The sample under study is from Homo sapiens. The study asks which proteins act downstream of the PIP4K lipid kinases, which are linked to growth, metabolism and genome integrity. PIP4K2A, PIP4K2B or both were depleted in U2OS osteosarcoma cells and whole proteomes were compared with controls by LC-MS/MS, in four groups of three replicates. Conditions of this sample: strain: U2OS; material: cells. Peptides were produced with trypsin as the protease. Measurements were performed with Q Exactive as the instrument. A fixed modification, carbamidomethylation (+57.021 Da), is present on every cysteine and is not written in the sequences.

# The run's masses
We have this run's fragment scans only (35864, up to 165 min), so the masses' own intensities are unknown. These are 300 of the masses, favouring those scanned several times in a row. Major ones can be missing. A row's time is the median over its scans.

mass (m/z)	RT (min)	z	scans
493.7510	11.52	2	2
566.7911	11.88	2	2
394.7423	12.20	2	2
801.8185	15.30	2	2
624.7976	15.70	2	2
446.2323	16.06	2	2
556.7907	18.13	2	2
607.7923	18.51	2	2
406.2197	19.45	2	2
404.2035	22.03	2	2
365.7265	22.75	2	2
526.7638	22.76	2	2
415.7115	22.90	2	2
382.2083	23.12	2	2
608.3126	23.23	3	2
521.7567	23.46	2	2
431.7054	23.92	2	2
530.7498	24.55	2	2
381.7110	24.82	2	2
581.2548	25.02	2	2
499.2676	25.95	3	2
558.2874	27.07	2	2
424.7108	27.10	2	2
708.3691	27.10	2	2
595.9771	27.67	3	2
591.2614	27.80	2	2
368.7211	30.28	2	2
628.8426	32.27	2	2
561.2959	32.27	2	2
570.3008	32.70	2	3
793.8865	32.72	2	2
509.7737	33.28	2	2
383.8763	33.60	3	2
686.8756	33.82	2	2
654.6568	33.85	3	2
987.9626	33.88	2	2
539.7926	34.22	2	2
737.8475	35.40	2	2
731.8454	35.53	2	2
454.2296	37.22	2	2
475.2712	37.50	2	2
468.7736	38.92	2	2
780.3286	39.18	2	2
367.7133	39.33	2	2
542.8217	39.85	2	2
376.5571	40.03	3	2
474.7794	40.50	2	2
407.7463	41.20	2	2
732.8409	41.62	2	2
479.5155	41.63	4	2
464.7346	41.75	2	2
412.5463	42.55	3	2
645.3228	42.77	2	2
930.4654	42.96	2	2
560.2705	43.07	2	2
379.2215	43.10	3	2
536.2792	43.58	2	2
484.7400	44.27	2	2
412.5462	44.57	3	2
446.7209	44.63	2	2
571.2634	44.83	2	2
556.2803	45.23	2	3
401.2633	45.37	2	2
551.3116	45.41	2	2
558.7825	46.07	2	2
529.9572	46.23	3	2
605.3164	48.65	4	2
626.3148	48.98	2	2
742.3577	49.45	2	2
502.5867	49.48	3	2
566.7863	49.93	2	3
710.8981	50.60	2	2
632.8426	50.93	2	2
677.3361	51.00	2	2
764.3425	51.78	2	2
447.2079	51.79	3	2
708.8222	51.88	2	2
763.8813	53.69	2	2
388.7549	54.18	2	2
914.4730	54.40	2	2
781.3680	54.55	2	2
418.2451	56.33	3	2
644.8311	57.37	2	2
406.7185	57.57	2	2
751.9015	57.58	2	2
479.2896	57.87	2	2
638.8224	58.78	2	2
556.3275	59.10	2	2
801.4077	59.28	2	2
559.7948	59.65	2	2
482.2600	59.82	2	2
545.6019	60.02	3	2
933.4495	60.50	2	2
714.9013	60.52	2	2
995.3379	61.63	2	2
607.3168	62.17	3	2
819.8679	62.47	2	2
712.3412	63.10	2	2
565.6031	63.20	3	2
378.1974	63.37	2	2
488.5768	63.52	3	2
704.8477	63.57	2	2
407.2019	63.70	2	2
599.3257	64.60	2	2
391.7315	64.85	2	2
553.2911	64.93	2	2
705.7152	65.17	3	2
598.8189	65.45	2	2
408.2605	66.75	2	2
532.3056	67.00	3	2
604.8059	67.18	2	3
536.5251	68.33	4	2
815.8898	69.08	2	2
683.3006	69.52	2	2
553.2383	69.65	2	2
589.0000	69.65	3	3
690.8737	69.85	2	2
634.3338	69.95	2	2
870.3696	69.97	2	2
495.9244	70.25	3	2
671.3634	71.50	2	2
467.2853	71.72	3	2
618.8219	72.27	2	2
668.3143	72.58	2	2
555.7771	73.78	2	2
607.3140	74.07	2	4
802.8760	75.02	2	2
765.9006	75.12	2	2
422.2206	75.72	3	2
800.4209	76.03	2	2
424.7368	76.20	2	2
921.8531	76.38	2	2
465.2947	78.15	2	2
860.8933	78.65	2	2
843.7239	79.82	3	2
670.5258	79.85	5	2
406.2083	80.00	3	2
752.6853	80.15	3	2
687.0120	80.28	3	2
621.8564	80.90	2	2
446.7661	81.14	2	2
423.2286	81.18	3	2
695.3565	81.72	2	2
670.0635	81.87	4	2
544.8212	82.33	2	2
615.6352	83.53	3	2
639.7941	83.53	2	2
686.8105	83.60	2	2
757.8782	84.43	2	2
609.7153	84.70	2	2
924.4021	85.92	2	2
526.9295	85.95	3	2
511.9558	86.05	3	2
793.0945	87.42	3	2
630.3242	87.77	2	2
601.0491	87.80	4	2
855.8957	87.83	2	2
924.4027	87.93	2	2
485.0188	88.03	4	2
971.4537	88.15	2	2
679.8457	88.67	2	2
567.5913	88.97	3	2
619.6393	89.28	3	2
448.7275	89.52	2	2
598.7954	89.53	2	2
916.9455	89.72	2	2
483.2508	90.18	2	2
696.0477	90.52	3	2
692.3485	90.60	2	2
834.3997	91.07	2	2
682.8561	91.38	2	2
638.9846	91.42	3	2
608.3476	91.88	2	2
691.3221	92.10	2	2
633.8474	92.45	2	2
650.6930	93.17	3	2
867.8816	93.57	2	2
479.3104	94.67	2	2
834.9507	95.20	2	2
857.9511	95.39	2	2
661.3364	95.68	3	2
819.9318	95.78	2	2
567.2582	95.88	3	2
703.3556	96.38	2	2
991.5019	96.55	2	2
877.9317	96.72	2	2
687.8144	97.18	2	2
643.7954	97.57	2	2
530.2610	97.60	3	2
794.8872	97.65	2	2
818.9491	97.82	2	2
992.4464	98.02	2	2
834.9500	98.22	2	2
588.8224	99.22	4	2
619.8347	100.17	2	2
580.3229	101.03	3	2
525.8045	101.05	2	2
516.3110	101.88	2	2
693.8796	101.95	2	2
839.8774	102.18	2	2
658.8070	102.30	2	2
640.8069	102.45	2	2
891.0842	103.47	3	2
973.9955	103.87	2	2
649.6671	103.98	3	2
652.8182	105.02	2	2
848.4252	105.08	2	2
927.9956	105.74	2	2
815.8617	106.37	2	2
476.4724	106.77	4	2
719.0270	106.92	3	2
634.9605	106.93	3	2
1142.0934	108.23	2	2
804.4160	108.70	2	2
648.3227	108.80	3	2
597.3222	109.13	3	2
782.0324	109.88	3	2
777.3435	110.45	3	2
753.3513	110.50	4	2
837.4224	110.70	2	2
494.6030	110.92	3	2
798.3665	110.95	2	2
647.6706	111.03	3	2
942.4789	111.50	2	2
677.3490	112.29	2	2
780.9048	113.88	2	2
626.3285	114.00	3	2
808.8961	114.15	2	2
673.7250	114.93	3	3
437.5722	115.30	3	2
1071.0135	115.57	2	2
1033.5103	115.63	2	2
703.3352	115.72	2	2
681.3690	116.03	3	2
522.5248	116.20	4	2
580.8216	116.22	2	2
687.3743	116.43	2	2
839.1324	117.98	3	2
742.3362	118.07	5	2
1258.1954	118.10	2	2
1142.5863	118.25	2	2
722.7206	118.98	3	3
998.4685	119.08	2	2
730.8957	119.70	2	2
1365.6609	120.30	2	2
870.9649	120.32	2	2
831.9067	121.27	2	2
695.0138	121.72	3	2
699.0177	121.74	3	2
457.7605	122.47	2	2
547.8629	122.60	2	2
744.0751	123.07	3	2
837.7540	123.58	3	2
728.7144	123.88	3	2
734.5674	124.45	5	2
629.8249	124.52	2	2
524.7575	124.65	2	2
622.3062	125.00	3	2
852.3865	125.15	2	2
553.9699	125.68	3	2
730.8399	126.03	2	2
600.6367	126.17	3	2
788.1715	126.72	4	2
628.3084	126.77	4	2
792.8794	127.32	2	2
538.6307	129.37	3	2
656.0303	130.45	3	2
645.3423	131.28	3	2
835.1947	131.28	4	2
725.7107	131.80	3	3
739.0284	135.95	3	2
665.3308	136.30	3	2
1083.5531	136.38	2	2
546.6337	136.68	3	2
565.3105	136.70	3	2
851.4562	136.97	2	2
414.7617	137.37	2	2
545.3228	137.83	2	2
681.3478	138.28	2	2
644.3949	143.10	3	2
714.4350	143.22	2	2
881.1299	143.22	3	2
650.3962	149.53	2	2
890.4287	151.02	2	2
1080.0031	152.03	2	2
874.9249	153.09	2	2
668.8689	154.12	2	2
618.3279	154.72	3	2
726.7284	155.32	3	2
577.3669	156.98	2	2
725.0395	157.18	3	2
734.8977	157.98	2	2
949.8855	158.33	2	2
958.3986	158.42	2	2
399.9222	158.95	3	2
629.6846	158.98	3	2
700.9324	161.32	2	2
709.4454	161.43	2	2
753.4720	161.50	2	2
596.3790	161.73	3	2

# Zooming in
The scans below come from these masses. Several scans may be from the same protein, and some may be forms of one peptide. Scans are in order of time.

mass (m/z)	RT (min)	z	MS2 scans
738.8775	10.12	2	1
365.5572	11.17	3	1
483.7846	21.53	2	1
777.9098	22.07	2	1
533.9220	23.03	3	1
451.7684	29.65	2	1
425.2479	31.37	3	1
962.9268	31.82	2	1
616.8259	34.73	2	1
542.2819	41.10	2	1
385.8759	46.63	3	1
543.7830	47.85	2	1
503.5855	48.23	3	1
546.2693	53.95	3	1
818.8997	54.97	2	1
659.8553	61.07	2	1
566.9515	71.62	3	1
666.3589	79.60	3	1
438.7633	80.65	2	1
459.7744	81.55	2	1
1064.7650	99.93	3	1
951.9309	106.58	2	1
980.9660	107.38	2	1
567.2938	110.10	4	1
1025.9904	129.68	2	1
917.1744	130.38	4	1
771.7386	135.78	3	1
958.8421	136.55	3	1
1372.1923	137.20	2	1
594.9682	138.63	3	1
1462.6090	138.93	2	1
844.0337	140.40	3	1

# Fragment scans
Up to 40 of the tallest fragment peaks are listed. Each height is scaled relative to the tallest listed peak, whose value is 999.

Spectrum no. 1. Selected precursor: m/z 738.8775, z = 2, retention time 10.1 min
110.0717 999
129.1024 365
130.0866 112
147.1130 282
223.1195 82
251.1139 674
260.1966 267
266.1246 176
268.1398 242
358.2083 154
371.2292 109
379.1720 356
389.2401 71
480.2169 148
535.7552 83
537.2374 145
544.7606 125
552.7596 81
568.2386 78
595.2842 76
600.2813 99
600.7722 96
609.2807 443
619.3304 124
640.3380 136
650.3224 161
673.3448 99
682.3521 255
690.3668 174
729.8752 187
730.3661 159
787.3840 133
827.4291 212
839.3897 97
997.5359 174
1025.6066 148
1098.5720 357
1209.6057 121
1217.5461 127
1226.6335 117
ID: (+42.01)-AHQTGIHATEELK
How sure: 99%
Peaks accounted for: 110.0717 imm H; 129.1024 y1-H2O; 130.0866 y1-NH3; 147.1130 y1; 223.1195 a2; 251.1139 b2; 260.1966 y2; 266.1246 internal HQ; 371.2292 y3-H2O; 379.1720 b3; 389.2401 y3; 480.2169 b4; 535.7552 b10-H2O^2; 537.2374 b5; 544.7606 b10^2; 600.2813 b11-H2O^2; 600.7722 b11-NH3^2; 609.2807 b11^2; 619.3304 y5; 650.3224 b6; 673.3448 y6-NH3; 682.3521 y12^2; 690.3668 y6; 729.8752 precursor-H2O^2; 730.3661 precursor-NH3^2; 787.3840 b7; 827.4291 y7; 997.5359 y9; 1098.5720 y10; 1209.6057 y11-NH3; 1217.5461 b11; 1226.6335 y11

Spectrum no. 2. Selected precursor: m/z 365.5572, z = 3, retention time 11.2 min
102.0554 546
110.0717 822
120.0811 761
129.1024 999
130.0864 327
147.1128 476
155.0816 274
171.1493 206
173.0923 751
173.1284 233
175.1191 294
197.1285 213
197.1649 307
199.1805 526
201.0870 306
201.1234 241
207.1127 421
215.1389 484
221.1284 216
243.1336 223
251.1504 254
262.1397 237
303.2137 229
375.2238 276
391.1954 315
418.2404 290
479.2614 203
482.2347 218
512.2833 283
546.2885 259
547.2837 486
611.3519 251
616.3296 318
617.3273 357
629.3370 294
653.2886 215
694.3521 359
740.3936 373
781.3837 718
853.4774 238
ID: KILEVHIDK
How sure: 99%
Peaks accounted for: 102.0554 imm E; 110.0717 imm H; 129.1024 y1-H2O; 130.0864 y1-NH3; 147.1128 y1; 262.1397 y2; 375.2238 y3; 418.2404 y7-H2O^2; 479.2614 internal LEVH; 512.2833 y4; 611.3519 y5; 740.3936 y6; 853.4774 y7

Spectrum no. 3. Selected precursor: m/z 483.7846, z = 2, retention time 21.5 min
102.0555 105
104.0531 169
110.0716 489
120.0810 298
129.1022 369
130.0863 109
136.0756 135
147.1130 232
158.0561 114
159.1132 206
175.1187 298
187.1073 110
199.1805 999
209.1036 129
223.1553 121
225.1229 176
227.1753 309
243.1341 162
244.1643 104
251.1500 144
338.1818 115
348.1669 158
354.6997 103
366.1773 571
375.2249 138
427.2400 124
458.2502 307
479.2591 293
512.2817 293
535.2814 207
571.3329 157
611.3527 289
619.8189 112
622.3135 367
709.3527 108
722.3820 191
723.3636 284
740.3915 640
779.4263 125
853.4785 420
Compared with scan 2, the neutral mass is about 128.10 Da lighter. The peaks in common include that scan's y1, y3, y4, y5, y6 and y7.
ID: ILEVHIDK
How sure: 98%
Peaks accounted for: 102.0555 imm E; 110.0716 imm H; 129.1022 y1-H2O; 130.0863 y1-NH3; 147.1130 y1; 199.1805 a2; 223.1553 internal HI-CO; 225.1229 internal LE-H2O; 227.1753 b2; 243.1341 internal LE; 251.1500 internal HI; 348.1669 internal EVH-H2O; 366.1773 internal EVH; 375.2249 y3; 427.2400 y7^2; 479.2591 internal LEVH; 512.2817 y4; 611.3527 y5; 722.3820 y6-H2O; 723.3636 y6-NH3; 740.3915 y6; 853.4785 y7

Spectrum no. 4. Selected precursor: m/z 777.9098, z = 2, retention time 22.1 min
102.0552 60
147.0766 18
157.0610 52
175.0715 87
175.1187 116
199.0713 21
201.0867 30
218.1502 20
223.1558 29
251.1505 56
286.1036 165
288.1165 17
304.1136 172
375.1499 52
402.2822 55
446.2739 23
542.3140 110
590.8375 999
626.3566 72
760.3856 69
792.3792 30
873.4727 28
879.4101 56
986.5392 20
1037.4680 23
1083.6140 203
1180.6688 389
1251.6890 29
ID: SSEAPPLINEDVKR
How sure: 99%
Peaks accounted for: 102.0552 imm E; 147.0766 a2; 157.0610 b2-H2O; 175.0715 b2; 175.1187 y1; 201.0867 internal EA; 286.1036 b3-H2O; 288.1165 internal SEA; 304.1136 b3; 375.1499 b4; 402.2822 y3; 542.3140 y9^2; 590.8375 y10^2; 626.3566 y11^2; 873.4727 y7; 1083.6140 y9; 1180.6688 y10

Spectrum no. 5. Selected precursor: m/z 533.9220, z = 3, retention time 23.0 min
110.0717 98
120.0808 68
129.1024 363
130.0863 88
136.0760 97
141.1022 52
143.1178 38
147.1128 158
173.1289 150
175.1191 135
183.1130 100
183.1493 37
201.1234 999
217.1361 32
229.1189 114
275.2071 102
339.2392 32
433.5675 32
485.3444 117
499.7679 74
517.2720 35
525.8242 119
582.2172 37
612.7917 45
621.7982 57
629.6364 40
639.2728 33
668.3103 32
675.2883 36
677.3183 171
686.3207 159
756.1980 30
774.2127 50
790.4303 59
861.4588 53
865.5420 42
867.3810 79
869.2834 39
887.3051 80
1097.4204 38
ID: no peptide assigned

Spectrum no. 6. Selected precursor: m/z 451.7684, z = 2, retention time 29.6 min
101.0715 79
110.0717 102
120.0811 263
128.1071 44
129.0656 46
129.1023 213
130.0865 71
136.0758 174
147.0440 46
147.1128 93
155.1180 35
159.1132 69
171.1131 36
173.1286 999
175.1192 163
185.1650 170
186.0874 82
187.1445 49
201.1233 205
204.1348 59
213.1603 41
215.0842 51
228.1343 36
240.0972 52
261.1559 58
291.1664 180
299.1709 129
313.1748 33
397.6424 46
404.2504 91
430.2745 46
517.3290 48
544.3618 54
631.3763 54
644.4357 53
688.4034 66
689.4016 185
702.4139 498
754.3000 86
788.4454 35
ID: TVANLLSGK
How sure: 99%
Peaks accounted for: 129.1023 y1-H2O; 130.0865 y1-NH3; 147.1128 y1; 171.1131 internal VA; 173.1286 a2; 186.0874 internal AN; 201.1233 b2; 204.1348 y2; 228.1343 internal NL; 291.1664 y3; 299.1709 internal ANL; 404.2504 y4; 517.3290 y5; 631.3763 y6; 702.4139 y7

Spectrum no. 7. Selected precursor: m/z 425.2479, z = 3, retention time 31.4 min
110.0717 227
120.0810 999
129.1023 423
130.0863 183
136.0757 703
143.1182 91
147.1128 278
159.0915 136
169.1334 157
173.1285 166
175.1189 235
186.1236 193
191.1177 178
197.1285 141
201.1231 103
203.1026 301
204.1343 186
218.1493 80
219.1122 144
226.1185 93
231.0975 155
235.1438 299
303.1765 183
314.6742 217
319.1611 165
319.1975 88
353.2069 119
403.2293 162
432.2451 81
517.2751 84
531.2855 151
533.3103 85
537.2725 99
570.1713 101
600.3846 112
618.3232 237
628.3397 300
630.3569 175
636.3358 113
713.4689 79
ID: KVFASLPQVER
How sure: 99%
Peaks accounted for: 120.0810 imm F; 175.1189 y1; 314.6742 y5^2; 403.2293 y3; 531.2855 y4; 533.3103 b5; 628.3397 y5

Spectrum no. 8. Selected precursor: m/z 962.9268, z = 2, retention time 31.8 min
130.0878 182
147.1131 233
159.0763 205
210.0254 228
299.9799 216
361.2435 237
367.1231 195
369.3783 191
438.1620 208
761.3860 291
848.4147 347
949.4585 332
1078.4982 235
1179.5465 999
ID: EGESASNATETSGPDMTIK
How sure: 90%
Peaks accounted for: 130.0878 y1-NH3; 147.1131 y1; 159.0763 a2; 361.2435 y3; 761.3860 y7; 848.4147 y8; 949.4585 y9; 1078.4982 y10; 1179.5465 y11

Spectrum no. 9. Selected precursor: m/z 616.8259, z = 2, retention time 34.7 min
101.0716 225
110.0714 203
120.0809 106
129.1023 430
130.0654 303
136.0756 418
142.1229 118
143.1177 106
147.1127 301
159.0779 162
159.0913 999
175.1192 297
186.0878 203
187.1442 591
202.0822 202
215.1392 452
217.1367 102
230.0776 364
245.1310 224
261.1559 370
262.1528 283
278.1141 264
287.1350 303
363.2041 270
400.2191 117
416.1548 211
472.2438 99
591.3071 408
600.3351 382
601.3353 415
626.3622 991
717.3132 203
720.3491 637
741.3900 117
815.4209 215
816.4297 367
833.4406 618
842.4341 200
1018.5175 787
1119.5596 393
ID: ITGQLESLESR
How sure: 99%
Peaks accounted for: 101.0716 imm Q; 175.1192 y1; 187.1442 a2; 215.1392 b2; 262.1528 y2; 287.1350 internal TGQ; 400.2191 b4; 472.2438 y8-H2O^2; 591.3071 y5; 720.3491 y6; 815.4209 y7-H2O; 833.4406 y7; 1018.5175 y9; 1119.5596 y10

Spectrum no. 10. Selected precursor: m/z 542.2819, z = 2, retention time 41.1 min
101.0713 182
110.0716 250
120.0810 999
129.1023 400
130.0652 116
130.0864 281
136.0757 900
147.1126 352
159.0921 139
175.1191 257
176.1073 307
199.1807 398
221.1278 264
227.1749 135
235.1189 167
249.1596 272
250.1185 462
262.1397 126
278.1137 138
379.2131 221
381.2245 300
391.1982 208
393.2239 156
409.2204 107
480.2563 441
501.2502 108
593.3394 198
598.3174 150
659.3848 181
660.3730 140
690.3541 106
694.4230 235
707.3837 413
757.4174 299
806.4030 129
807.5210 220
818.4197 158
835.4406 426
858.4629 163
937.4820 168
ID: FTQNLSAFR
How sure: 99%
Peaks accounted for: 101.0713 imm Q; 120.0810 imm F; 175.1191 y1; 221.1278 a2; 393.2239 y3; 409.2204 y7-H2O^2; 480.2563 y4; 593.3394 y5; 690.3541 y6-NH3; 707.3837 y6; 818.4197 y7-NH3; 835.4406 y7

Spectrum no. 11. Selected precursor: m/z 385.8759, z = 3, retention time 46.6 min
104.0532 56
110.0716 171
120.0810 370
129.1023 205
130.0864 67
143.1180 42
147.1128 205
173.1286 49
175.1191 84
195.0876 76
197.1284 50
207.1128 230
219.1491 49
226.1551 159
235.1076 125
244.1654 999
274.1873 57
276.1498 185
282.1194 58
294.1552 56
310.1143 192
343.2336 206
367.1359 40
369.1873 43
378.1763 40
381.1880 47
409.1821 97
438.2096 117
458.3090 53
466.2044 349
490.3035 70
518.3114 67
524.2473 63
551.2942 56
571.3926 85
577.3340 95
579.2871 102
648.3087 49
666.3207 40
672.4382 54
ID: (-17.03)-QQEIPSVFPK
How sure: 90%
Peaks accounted for: 120.0810 imm F; 129.1023 y1-H2O; 130.0864 y1-NH3; 147.1128 y1; 226.1551 y2-H2O; 244.1654 y2; 490.3035 y4; 577.3340 y5

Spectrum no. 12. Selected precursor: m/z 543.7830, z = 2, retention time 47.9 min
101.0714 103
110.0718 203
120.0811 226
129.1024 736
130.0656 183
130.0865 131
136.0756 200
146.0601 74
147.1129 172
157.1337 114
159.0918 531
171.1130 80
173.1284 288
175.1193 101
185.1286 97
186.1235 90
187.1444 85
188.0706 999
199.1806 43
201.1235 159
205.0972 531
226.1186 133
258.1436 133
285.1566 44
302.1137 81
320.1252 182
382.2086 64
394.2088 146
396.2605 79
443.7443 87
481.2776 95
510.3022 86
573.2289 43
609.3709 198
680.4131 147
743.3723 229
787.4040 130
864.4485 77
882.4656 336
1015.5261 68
ID: KPGINVASDW
How sure: 99%
Peaks accounted for: 159.0918 imm W; 205.0972 y1; 258.1436 internal VAS; 285.1566 internal GIN; 302.1137 y2-H2O; 320.1252 y2; 382.2086 internal PGIN; 396.2605 b4; 481.2776 internal PGINV; 510.3022 b5; 609.3709 b6; 680.4131 b7; 864.4485 b9-H2O; 882.4656 b9

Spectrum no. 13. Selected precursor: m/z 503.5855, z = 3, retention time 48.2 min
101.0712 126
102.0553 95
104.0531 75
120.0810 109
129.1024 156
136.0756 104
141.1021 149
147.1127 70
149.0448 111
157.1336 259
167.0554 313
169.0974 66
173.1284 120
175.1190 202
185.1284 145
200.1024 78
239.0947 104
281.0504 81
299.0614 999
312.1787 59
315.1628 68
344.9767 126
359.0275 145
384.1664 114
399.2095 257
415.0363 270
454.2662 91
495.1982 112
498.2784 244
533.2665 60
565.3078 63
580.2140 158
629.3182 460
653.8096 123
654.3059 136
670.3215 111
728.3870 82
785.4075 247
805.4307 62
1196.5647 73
ID: LAQAN(-17.03)GWGVMVSHR
How sure: 65%
Runners-up: LAQ(-17.03)ANGWGVMVSHR (5%)
Too few site-determining ions to place the modification firmly.
Peaks accounted for under the best match: 101.0712 imm Q; 104.0531 imm M; 157.1336 a2; 175.1190 y1; 185.1284 b2; 312.1787 y2; 315.1628 y5^2; 399.2095 y3; 498.2784 y4; 629.3182 y5; 653.8096 y12-H2O^2; 654.3059 y12-NH3^2; 728.3870 y6; 785.4075 y7; 1196.5647 y11

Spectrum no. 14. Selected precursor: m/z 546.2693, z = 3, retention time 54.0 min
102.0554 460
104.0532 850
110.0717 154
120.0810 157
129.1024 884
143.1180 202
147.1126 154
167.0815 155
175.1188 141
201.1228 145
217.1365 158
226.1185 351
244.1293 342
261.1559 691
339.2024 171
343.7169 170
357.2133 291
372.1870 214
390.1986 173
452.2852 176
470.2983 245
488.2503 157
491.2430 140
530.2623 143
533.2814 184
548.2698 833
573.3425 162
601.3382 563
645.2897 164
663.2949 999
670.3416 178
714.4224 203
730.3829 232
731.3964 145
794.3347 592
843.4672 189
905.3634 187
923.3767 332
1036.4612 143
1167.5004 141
ID: IDKLMIEMDGTENK
How sure: 99%
Peaks accounted for: 102.0554 imm E; 104.0532 imm M; 129.1024 y1-H2O; 147.1126 y1; 201.1228 a2; 244.1293 y2-NH3; 261.1559 y2; 339.2024 b3-H2O; 357.2133 b3; 372.1870 y3-H2O; 390.1986 y3; 452.2852 b4-H2O; 470.2983 b4; 488.2503 internal DKLM; 491.2430 y4; 530.2623 y5-H2O; 548.2698 y5; 573.3425 a5; 601.3382 b5; 645.2897 y6-H2O; 663.2949 y6; 714.4224 b6; 794.3347 y7; 843.4672 b7; 905.3634 y8-H2O; 923.3767 y8; 1036.4612 y9; 1167.5004 y10

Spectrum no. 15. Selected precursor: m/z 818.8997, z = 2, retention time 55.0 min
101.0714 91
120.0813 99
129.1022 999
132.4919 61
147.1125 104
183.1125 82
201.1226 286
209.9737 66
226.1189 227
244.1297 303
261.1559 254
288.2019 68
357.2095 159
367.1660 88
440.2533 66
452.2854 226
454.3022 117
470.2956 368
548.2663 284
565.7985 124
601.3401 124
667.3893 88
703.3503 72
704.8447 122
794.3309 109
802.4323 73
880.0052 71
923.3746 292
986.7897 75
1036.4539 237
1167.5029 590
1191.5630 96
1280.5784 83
The same neutral mass as scan 14, in a different charge state. Recurring here: that scan's b5, y1, y2, y5, y7, y8, y9 and y10.
ID: IDKLMIEMDGTENK
How sure: 99%
Peaks accounted for: 129.1022 y1-H2O; 147.1125 y1; 201.1226 a2; 244.1297 y2-NH3; 261.1559 y2; 357.2095 b3; 452.2854 b4-H2O; 470.2956 b4; 548.2663 y5; 601.3401 b5; 704.8447 y12^2; 794.3309 y7; 923.3746 y8; 1036.4539 y9; 1167.5029 y10; 1280.5784 y11

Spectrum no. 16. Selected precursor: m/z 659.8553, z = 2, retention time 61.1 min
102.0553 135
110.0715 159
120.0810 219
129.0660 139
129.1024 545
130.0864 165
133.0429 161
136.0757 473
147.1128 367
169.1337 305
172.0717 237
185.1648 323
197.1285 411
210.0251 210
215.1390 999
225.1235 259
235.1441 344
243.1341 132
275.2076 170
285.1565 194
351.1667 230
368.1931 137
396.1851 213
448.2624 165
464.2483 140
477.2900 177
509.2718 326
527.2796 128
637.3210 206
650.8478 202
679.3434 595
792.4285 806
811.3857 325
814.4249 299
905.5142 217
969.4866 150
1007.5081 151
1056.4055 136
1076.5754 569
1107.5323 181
ID: EIGNIISDAMKK
How sure: 99%
Peaks accounted for: 102.0553 a1; 129.1024 y1-H2O; 130.0864 y1-NH3; 147.1128 y1; 172.0717 internal GN; 215.1390 a2; 225.1235 b2-H2O; 243.1341 b2; 275.2076 y2; 285.1565 internal IGN; 396.1851 b4-H2O; 477.2900 y4; 509.2718 b5-H2O; 527.2796 b5; 650.8478 precursor-H2O^2; 679.3434 y6; 792.4285 y7; 905.5142 y8; 1076.5754 y10

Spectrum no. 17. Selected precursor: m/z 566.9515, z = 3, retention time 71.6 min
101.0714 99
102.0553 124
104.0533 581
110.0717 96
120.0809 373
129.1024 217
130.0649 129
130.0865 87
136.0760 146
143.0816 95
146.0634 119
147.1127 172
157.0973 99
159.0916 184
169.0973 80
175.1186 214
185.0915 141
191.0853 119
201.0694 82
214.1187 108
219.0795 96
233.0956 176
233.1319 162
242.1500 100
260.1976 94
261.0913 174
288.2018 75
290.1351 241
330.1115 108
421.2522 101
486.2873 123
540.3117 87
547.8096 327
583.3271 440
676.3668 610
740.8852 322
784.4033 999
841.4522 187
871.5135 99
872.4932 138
ID: MSEWAPRPPPEFVR
How sure: 99%
Peaks accounted for: 102.0553 imm E; 104.0533 imm M; 120.0809 imm F; 159.0916 imm W; 169.0973 internal AP; 175.1186 y1; 191.0853 a2; 201.0694 b2-H2O; 219.0795 b2; 330.1115 b3-H2O; 421.2522 y3; 547.8096 y9^2; 583.3271 y10^2; 676.3668 y11^2; 740.8852 y12^2; 784.4033 y13^2; 841.4522 y7

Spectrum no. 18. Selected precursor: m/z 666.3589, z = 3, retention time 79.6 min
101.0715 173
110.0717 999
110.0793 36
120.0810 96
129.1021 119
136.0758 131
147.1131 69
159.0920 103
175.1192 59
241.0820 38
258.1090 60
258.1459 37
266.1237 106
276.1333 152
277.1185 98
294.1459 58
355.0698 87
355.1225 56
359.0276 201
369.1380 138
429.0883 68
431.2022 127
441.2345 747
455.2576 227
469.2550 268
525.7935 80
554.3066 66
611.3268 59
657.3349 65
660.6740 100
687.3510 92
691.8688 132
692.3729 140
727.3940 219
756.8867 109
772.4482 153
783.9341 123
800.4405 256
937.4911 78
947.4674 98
ID: FSRPAQLHIGFQALHQF
How sure: 90%
Peaks accounted for: 101.0715 imm Q; 110.0717 imm H; 120.0810 imm F; 266.1237 internal HQ; 276.1333 y2-H2O; 277.1185 y2-NH3; 294.1459 y2; 431.2022 y3; 469.2550 b8^2; 525.7935 b9^2; 554.3066 b10^2; 660.6740 precursor-NH3^3; 687.3510 b6; 691.8688 b12^2; 692.3729 b12^2 13C; 727.3940 b13^2; 772.4482 a7; 783.9341 b14^2; 800.4405 b7; 937.4911 b8; 947.4674 y8

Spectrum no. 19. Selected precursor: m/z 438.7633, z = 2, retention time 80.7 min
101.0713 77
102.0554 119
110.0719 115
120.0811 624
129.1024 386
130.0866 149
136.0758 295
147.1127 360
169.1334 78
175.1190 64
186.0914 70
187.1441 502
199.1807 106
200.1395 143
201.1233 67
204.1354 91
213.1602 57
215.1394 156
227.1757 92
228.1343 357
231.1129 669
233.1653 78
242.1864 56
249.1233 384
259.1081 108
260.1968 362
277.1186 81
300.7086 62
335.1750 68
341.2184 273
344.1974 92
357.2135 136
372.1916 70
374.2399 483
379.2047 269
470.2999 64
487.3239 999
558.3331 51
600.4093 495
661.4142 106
ID: EFILNLK
How sure: 99%
Peaks accounted for: 102.0554 a1; 120.0811 imm F; 129.1024 y1-H2O; 130.0866 y1-NH3; 147.1127 y1; 199.1807 internal IL-CO; 200.1395 internal LN-CO; 227.1757 internal IL; 228.1343 internal LN; 242.1864 y2-H2O; 249.1233 a2; 259.1081 b2-H2O; 260.1968 y2; 277.1186 b2; 300.7086 y5^2; 341.2184 internal ILN; 357.2135 y3-NH3; 372.1916 b3-H2O; 374.2399 y3; 470.2999 y4-NH3; 487.3239 y4; 600.4093 y5

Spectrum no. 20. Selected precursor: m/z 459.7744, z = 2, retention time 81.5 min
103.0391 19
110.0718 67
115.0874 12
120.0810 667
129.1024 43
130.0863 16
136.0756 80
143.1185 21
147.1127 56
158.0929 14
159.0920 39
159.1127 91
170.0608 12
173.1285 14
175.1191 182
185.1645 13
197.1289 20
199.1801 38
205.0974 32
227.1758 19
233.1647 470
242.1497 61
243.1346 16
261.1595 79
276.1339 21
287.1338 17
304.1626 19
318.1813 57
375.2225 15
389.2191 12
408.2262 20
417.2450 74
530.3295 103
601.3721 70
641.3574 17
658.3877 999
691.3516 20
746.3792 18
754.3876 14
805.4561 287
ID: LFGALLER
How sure: 99%
Peaks accounted for: 120.0810 imm F; 158.0929 y1-NH3; 175.1191 y1; 199.1801 internal LL-CO; 205.0974 internal FG; 227.1758 internal LL; 233.1647 a2; 242.1497 internal GAL; 243.1346 internal LE; 261.1595 b2; 276.1339 internal FGA; 287.1338 y2-NH3; 304.1626 y2; 318.1813 b3; 389.2191 b4; 417.2450 y3; 530.3295 y4; 601.3721 y5; 641.3574 y6-NH3; 658.3877 y6; 805.4561 y7

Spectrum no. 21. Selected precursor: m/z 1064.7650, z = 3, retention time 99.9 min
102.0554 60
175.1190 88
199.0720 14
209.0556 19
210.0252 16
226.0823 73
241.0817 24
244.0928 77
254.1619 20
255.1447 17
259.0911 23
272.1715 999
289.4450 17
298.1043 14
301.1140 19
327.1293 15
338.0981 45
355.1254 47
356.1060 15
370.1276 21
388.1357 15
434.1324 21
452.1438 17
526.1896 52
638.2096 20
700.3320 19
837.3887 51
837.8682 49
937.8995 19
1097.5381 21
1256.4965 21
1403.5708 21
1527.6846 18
ID: ENENGEEEEEEAEFGEEDLFHQQGDPR
How sure: 90%
Peaks accounted for: 102.0554 a1; 175.1190 y1; 226.0823 b2-H2O; 241.0817 internal EE-H2O; 244.0928 b2; 254.1619 y2-H2O; 255.1447 y2-NH3; 259.0911 internal EE; 272.1715 y2; 301.1140 internal ENG; 355.1254 b3-H2O; 356.1060 b3-NH3; 388.1357 internal EEE; 526.1896 b5-H2O; 700.3320 y6; 837.3887 y7; 837.8682 y14^2; 1097.5381 y9; 1403.5708 b24^2; 1527.6846 y13

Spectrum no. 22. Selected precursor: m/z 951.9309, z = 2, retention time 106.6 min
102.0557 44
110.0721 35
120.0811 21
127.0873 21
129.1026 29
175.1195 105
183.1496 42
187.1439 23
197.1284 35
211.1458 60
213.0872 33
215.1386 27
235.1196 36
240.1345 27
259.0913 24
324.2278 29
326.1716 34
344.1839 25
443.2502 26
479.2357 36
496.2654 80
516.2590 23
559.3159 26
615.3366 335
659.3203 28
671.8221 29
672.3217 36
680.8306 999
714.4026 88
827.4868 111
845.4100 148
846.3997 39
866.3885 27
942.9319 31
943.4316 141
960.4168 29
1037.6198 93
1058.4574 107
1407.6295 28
ID: GPSWDPFRDWYPHSR
How sure: 90%
Peaks accounted for: 110.0721 imm H; 120.0811 imm F; 127.0873 a2; 175.1195 y1; 213.0872 internal DP; 235.1196 internal PH; 479.2357 y4-NH3; 496.2654 y4; 516.2590 internal DPFR; 659.3203 y5; 671.8221 y10-H2O^2; 672.3217 y10-NH3^2; 680.8306 y10^2; 845.4100 y6; 866.3885 y13-NH3^2; 942.9319 precursor-H2O^2; 943.4316 b8; 960.4168 y7; 1058.4574 b9; 1407.6295 b11

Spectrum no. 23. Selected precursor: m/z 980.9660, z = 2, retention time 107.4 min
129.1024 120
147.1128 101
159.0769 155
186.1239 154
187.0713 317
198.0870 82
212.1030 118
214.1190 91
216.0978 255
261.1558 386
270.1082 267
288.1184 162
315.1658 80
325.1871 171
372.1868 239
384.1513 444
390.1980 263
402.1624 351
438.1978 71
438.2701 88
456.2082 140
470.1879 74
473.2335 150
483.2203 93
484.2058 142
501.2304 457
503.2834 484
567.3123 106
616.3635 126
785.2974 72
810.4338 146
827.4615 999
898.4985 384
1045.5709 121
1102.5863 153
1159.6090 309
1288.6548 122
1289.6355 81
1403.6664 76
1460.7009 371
ID: DATNVGDEGGFAPNILENK
How sure: 99%
Peaks accounted for: 129.1024 y1-H2O; 147.1128 y1; 159.0769 a2; 186.1239 internal NV-CO; 187.0713 b2; 198.0870 internal TN-H2O; 212.1030 internal PN; 214.1190 internal NV; 216.0978 internal TN; 261.1558 y2; 270.1082 b3-H2O; 288.1184 b3; 315.1658 internal TNV; 325.1871 internal PNI; 372.1868 y3-H2O; 384.1513 b4-H2O; 390.1980 y3; 402.1624 b4; 438.2701 internal PNIL; 473.2335 a5; 483.2203 b5-H2O; 484.2058 b5-NH3; 501.2304 b5; 503.2834 y4; 567.3123 internal PNILE; 616.3635 y5; 785.2974 b8-NH3; 810.4338 y7-NH3; 827.4615 y7; 898.4985 y8; 1045.5709 y9; 1102.5863 y10; 1159.6090 y11; 1288.6548 y12; 1460.7009 y14

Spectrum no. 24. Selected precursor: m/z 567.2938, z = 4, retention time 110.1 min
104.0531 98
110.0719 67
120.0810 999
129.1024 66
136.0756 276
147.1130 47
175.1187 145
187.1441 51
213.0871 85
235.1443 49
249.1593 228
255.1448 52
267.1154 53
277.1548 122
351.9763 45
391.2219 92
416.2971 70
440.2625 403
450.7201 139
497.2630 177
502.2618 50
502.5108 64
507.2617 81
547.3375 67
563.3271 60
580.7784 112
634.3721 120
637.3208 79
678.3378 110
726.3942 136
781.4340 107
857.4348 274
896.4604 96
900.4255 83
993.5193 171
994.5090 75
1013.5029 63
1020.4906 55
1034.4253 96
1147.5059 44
ID: (+42.01)-AFPHRPDAPELPDFSMLKR
How sure: 90%
Peaks accounted for: 104.0531 imm M; 110.0719 imm H; 120.0810 imm F; 175.1187 y1; 213.0871 internal PD; 391.2219 y6^2; 416.2971 y3; 497.2630 y8^2; 502.2618 y17^4; 502.5108 y17^4 13C; 547.3375 y4; 580.7784 b10^2; 634.3721 y5; 637.3208 b11^2; 781.4340 y6; 896.4604 y7; 993.5193 y8; 994.5090 y17-H2O^2; 1013.5029 b9-H2O

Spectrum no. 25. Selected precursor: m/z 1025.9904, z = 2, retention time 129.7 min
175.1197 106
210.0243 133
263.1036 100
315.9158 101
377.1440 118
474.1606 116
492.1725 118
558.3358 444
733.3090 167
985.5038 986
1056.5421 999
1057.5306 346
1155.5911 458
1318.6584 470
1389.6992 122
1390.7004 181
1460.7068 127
ID: DFGGDVAAYVAPTNDLNGVR
How sure: 99%
Peaks accounted for: 175.1197 y1; 263.1036 b2; 377.1440 b4; 474.1606 b5-H2O; 492.1725 b5; 558.3358 y5; 733.3090 b8; 985.5038 y9; 1056.5421 y10; 1155.5911 y11; 1318.6584 y12; 1389.6992 y13; 1390.7004 y13 13C

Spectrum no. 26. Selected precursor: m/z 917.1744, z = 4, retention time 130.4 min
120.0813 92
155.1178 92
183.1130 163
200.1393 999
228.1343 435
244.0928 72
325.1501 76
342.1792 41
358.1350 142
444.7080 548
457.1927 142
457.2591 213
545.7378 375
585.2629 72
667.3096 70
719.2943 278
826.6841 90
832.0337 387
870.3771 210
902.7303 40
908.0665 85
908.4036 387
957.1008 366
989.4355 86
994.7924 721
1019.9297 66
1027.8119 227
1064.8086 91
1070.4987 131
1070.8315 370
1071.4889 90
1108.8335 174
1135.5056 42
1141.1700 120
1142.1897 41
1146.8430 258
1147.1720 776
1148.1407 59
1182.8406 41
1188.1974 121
ID: NLNDQVLFIDQGNRPLFEDMTDSDCRDNAPR
How sure: 90%
Peaks accounted for: 120.0813 imm F; 200.1393 a2; 228.1343 b2; 244.0928 internal DQ; 325.1501 b3-NH3; 342.1792 b3; 358.1350 internal NDQ; 444.7080 y7^2; 457.2591 y4; 545.7378 y9^2; 585.2629 b5; 667.3096 b6-NH3; 719.2943 y12^2; 832.0337 y21^3; 870.3771 y22^3; 908.0665 y23^3; 957.1008 y24^3; 994.7924 y25^3; 1019.9297 y17^2; 1027.8119 y26^3; 1070.4987 b27^3; 1070.8315 b27^3 13C; 1108.8335 y28^3; 1146.8430 y29^3; 1147.1720 y29^3 13C

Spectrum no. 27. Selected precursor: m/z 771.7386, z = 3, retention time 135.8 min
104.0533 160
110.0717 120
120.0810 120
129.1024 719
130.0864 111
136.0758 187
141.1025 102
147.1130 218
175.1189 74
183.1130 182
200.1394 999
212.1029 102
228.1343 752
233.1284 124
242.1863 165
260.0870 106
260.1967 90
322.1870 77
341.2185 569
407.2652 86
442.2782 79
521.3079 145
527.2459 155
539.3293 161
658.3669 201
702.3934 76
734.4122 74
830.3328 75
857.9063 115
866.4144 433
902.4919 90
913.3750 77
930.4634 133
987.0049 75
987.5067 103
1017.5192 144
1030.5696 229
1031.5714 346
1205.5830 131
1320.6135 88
ID: NLILKPGGSLDGMDMLHNFLK
How sure: 99%
Peaks accounted for: 104.0533 imm M; 110.0717 imm H; 120.0810 imm F; 129.1024 y1-H2O; 130.0864 y1-NH3; 147.1130 y1; 200.1394 a2; 212.1029 internal PGG; 228.1343 b2; 242.1863 y2-H2O; 260.1967 y2; 341.2185 b3; 407.2652 y3; 521.3079 y4; 527.2459 internal PGGSLD; 658.3669 y5; 857.9063 y16-NH3^2; 866.4144 y16^2; 902.4919 y7; 930.4634 y17^2; 987.0049 y18^2; 987.5067 y18^2 13C; 1017.5192 y8; 1205.5830 y10; 1320.6135 y11

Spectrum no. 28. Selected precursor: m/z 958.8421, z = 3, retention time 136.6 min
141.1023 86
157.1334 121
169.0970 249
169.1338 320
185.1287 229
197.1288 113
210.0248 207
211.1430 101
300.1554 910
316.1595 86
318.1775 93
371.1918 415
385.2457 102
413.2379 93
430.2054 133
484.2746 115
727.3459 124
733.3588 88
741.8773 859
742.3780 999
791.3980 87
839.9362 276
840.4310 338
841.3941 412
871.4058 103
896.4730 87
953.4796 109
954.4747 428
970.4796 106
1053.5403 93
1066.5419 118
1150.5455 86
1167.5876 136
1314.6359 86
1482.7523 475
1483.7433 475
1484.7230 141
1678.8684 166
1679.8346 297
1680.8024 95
ID: IADLAGNSEVILPVPAFNVINGGSHAGNK
How sure: 99%
Peaks accounted for: 141.1023 internal PA-CO; 157.1334 a2; 169.0970 internal PA; 169.1338 internal PV-CO; 185.1287 b2; 197.1288 internal PV; 211.1430 internal LP; 300.1554 b3; 318.1775 y3; 371.1918 internal ADLA; 385.2457 a4; 413.2379 b4; 430.2054 internal PAFN; 484.2746 b5; 727.3459 y8; 733.3588 y15-NH3^2; 741.8773 y15^2; 742.3780 b8; 791.3980 y16^2; 839.9362 y17^2; 840.4310 y17^2 13C; 841.3941 y9; 871.4058 b9; 896.4730 y18^2; 954.4747 y10; 970.4796 b10; 1053.5403 y11; 1066.5419 b11-NH3; 1150.5455 y12-NH3; 1167.5876 y12; 1314.6359 y13; 1482.7523 y15; 1483.7433 y15 13C; 1678.8684 y17

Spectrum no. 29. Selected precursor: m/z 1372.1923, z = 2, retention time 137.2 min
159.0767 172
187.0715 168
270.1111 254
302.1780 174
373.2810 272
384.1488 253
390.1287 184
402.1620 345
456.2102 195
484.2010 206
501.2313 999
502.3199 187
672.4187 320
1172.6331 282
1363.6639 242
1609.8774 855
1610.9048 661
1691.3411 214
Compared with scan 23, the neutral mass is about 782.45 Da heavier. Shared peaks include that scan's b2, b4 and b5.
ID: DATNVGDEGGFAPNILENKEGLELLK
How sure: 90%
Peaks accounted for: 159.0767 a2; 187.0715 b2; 270.1111 b3-H2O; 373.2810 y3; 384.1488 b4-H2O; 402.1620 b4; 484.2010 b5-NH3; 501.2313 b5; 502.3199 y4

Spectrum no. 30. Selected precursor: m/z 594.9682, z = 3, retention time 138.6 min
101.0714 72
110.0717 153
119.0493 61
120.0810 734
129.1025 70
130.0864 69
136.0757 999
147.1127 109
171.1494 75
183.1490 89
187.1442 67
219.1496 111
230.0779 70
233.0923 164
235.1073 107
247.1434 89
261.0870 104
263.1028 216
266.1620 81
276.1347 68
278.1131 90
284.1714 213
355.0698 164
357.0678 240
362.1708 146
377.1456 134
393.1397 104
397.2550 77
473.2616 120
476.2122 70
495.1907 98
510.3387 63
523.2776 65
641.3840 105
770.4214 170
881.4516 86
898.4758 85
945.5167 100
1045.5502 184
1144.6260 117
ID: YNDFVVFQEMLLHK
How sure: 99%
Peaks accounted for: 101.0714 imm Q; 110.0717 imm H; 120.0810 imm F; 129.1025 y1-H2O; 130.0864 y1-NH3; 136.0757 imm Y; 147.1127 y1; 219.1496 internal FV-CO; 230.0779 internal ND; 235.1073 internal DF-CO; 247.1434 internal FV; 261.0870 b2-NH3; 263.1028 internal DF; 266.1620 y2-H2O; 276.1347 internal FQ; 278.1131 b2; 284.1714 y2; 362.1708 internal DFV; 377.1456 internal NDF; 393.1397 b3; 397.2550 y3; 476.2122 internal NDFV; 510.3387 y4; 523.2776 y8^2; 641.3840 y5; 770.4214 y6; 881.4516 y7-NH3; 898.4758 y7; 1045.5502 y8; 1144.6260 y9

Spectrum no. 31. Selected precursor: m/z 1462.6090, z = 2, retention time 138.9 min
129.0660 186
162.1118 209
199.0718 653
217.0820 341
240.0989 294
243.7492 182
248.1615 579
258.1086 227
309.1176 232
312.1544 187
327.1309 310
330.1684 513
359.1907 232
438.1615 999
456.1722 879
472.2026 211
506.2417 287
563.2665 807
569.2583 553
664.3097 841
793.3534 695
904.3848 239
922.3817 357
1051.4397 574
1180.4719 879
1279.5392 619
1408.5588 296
ID: EQSELDQDLDDVEEVEEEETGEETK
How sure: 90%
Peaks accounted for: 199.0718 internal SE-H2O; 217.0820 internal SE; 240.0989 b2-H2O; 248.1615 y2; 258.1086 b2; 327.1309 b3-H2O; 359.1907 y3-H2O; 456.1722 b4-H2O; 472.2026 internal LDQD; 506.2417 y4; 563.2665 y5; 569.2583 b5-H2O; 664.3097 y6; 793.3534 y7; 904.3848 y8-H2O; 922.3817 y8; 1051.4397 y9; 1180.4719 y10; 1279.5392 y11

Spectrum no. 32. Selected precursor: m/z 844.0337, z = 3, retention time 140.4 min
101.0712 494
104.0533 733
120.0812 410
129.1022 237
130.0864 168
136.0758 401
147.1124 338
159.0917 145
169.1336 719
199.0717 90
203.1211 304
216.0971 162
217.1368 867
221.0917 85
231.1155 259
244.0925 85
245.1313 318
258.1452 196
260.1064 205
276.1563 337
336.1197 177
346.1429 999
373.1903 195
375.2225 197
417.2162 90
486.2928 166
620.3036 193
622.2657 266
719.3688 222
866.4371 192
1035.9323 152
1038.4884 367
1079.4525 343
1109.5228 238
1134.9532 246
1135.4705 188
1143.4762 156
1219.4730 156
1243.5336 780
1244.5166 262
ID: IMQSSSEVGYDAMAGDFVNMVEK plus a sodium ion in place of a proton (+21.982 Da), site not determined
How sure: 90%
Peaks accounted for: 101.0712 imm Q; 104.0533 imm M; 120.0812 imm F; 129.1022 y1-H2O; 130.0864 y1-NH3; 136.0758 imm Y; 147.1124 y1; 203.1211 internal MV-CO; 216.0971 internal QS; 217.1368 a2; 221.0917 internal GY; 231.1155 internal MV; 244.0925 internal AGD; 245.1313 b2; 258.1452 y2-H2O; 260.1064 internal MQ; 276.1563 y2; 336.1197 internal GYD; 373.1903 b3; 375.2225 y3; 620.3036 y5; 719.3688 y6; 866.4371 y7; 1035.9323 y19^2; 1038.4884 y9; 1079.4525 y20^2; 1109.5228 y10; 1134.9532 y21-NH3^2; 1143.4762 y21^2; 1219.4730 b11

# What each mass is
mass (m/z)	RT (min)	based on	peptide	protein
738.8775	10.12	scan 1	(+42.01)-AHQTGIHATEELK	TWF2
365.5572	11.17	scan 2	KILEVHIDK	DNAJA1
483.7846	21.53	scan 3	ILEVHIDK	DNAJA1
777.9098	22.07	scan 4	SSEAPPLINEDVKR	RPN1
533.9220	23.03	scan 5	not assigned	-
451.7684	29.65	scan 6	TVANLLSGK	TCOF1
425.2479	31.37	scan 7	KVFASLPQVER	WDR1
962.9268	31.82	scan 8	EGESASNATETSGPDMTIK	PALM2AKAP2
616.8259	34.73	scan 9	ITGQLESLESR	MACF1
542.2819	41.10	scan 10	FTQNLSAFR	XPO7
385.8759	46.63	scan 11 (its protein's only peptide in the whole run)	(-17.03)-QQEIPSVFPK	BRDT (rests on one peptide)
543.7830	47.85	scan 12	KPGINVASDW	GANAB
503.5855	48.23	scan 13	LAQAN(-17.03)GWGVMVSHR (uncertain)	ENO1, if the peptide is right
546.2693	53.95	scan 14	IDKLMIEMDGTENK	ENO1
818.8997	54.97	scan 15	IDKLMIEMDGTENK	ENO1
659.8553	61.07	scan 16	EIGNIISDAMKK	HSPD1
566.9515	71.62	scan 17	MSEWAPRPPPEFVR	PRKRIP1
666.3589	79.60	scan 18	FSRPAQLHIGFQALHQF	UBA1
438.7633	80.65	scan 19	EFILNLK	NLN
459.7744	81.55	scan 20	LFGALLER	NOC4L
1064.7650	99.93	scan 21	ENENGEEEEEEAEFGEEDLFHQQGDPR	LMNB2
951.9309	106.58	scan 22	GPSWDPFRDWYPHSR	HSPB1
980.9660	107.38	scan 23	DATNVGDEGGFAPNILENK	ENO1
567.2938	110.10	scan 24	(+42.01)-AFPHRPDAPELPDFSMLKR	VPS33B
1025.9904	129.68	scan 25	DFGGDVAAYVAPTNDLNGVR	CLUH
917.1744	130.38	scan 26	NLNDQVLFIDQGNRPLFEDMTDSDCRDNAPR	IL18
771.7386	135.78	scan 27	NLILKPGGSLDGMDMLHNFLK	NLN
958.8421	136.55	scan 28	IADLAGNSEVILPVPAFNVINGGSHAGNK	ENO1
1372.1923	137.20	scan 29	DATNVGDEGGFAPNILENKEGLELLK	ENO1
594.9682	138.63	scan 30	YNDFVVFQEMLLHK	SNX8
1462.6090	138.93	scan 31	EQSELDQDLDDVEEVEEEETGEETK	NAP1L1
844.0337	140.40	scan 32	IMQSSSEVGYDAMAGDFVNMVEK with a sodium ion in place of a proton (+21.982 Da) (unlocalised)	HSPD1

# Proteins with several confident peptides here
- Scans 2 and 3: 2 peptides of DnaJ homolog subfamily A member 1 (DNAJA1, P31689). These scans cover residues 206-214 of its 397 residues.
- Scans 14, 15, 23, 28 and 29: 4 peptides of Alpha-enolase (ENO1, P06733). These scans cover residues 90-103, 134-162 and 203-228 of its 434 residues. Scan 13 may belong here too.
- Scans 16 and 32: 2 peptides of 60 kDa heat shock protein, mitochondrial (HSPD1, P10809). These scans cover residues 181-192 and 494-516 of its 573 residues.
- Scans 19 and 27: 2 peptides of Neurolysin, mitochondrial (NLN, Q9BYT8). These scans cover residues 335-341 and 667-687 of its 704 residues.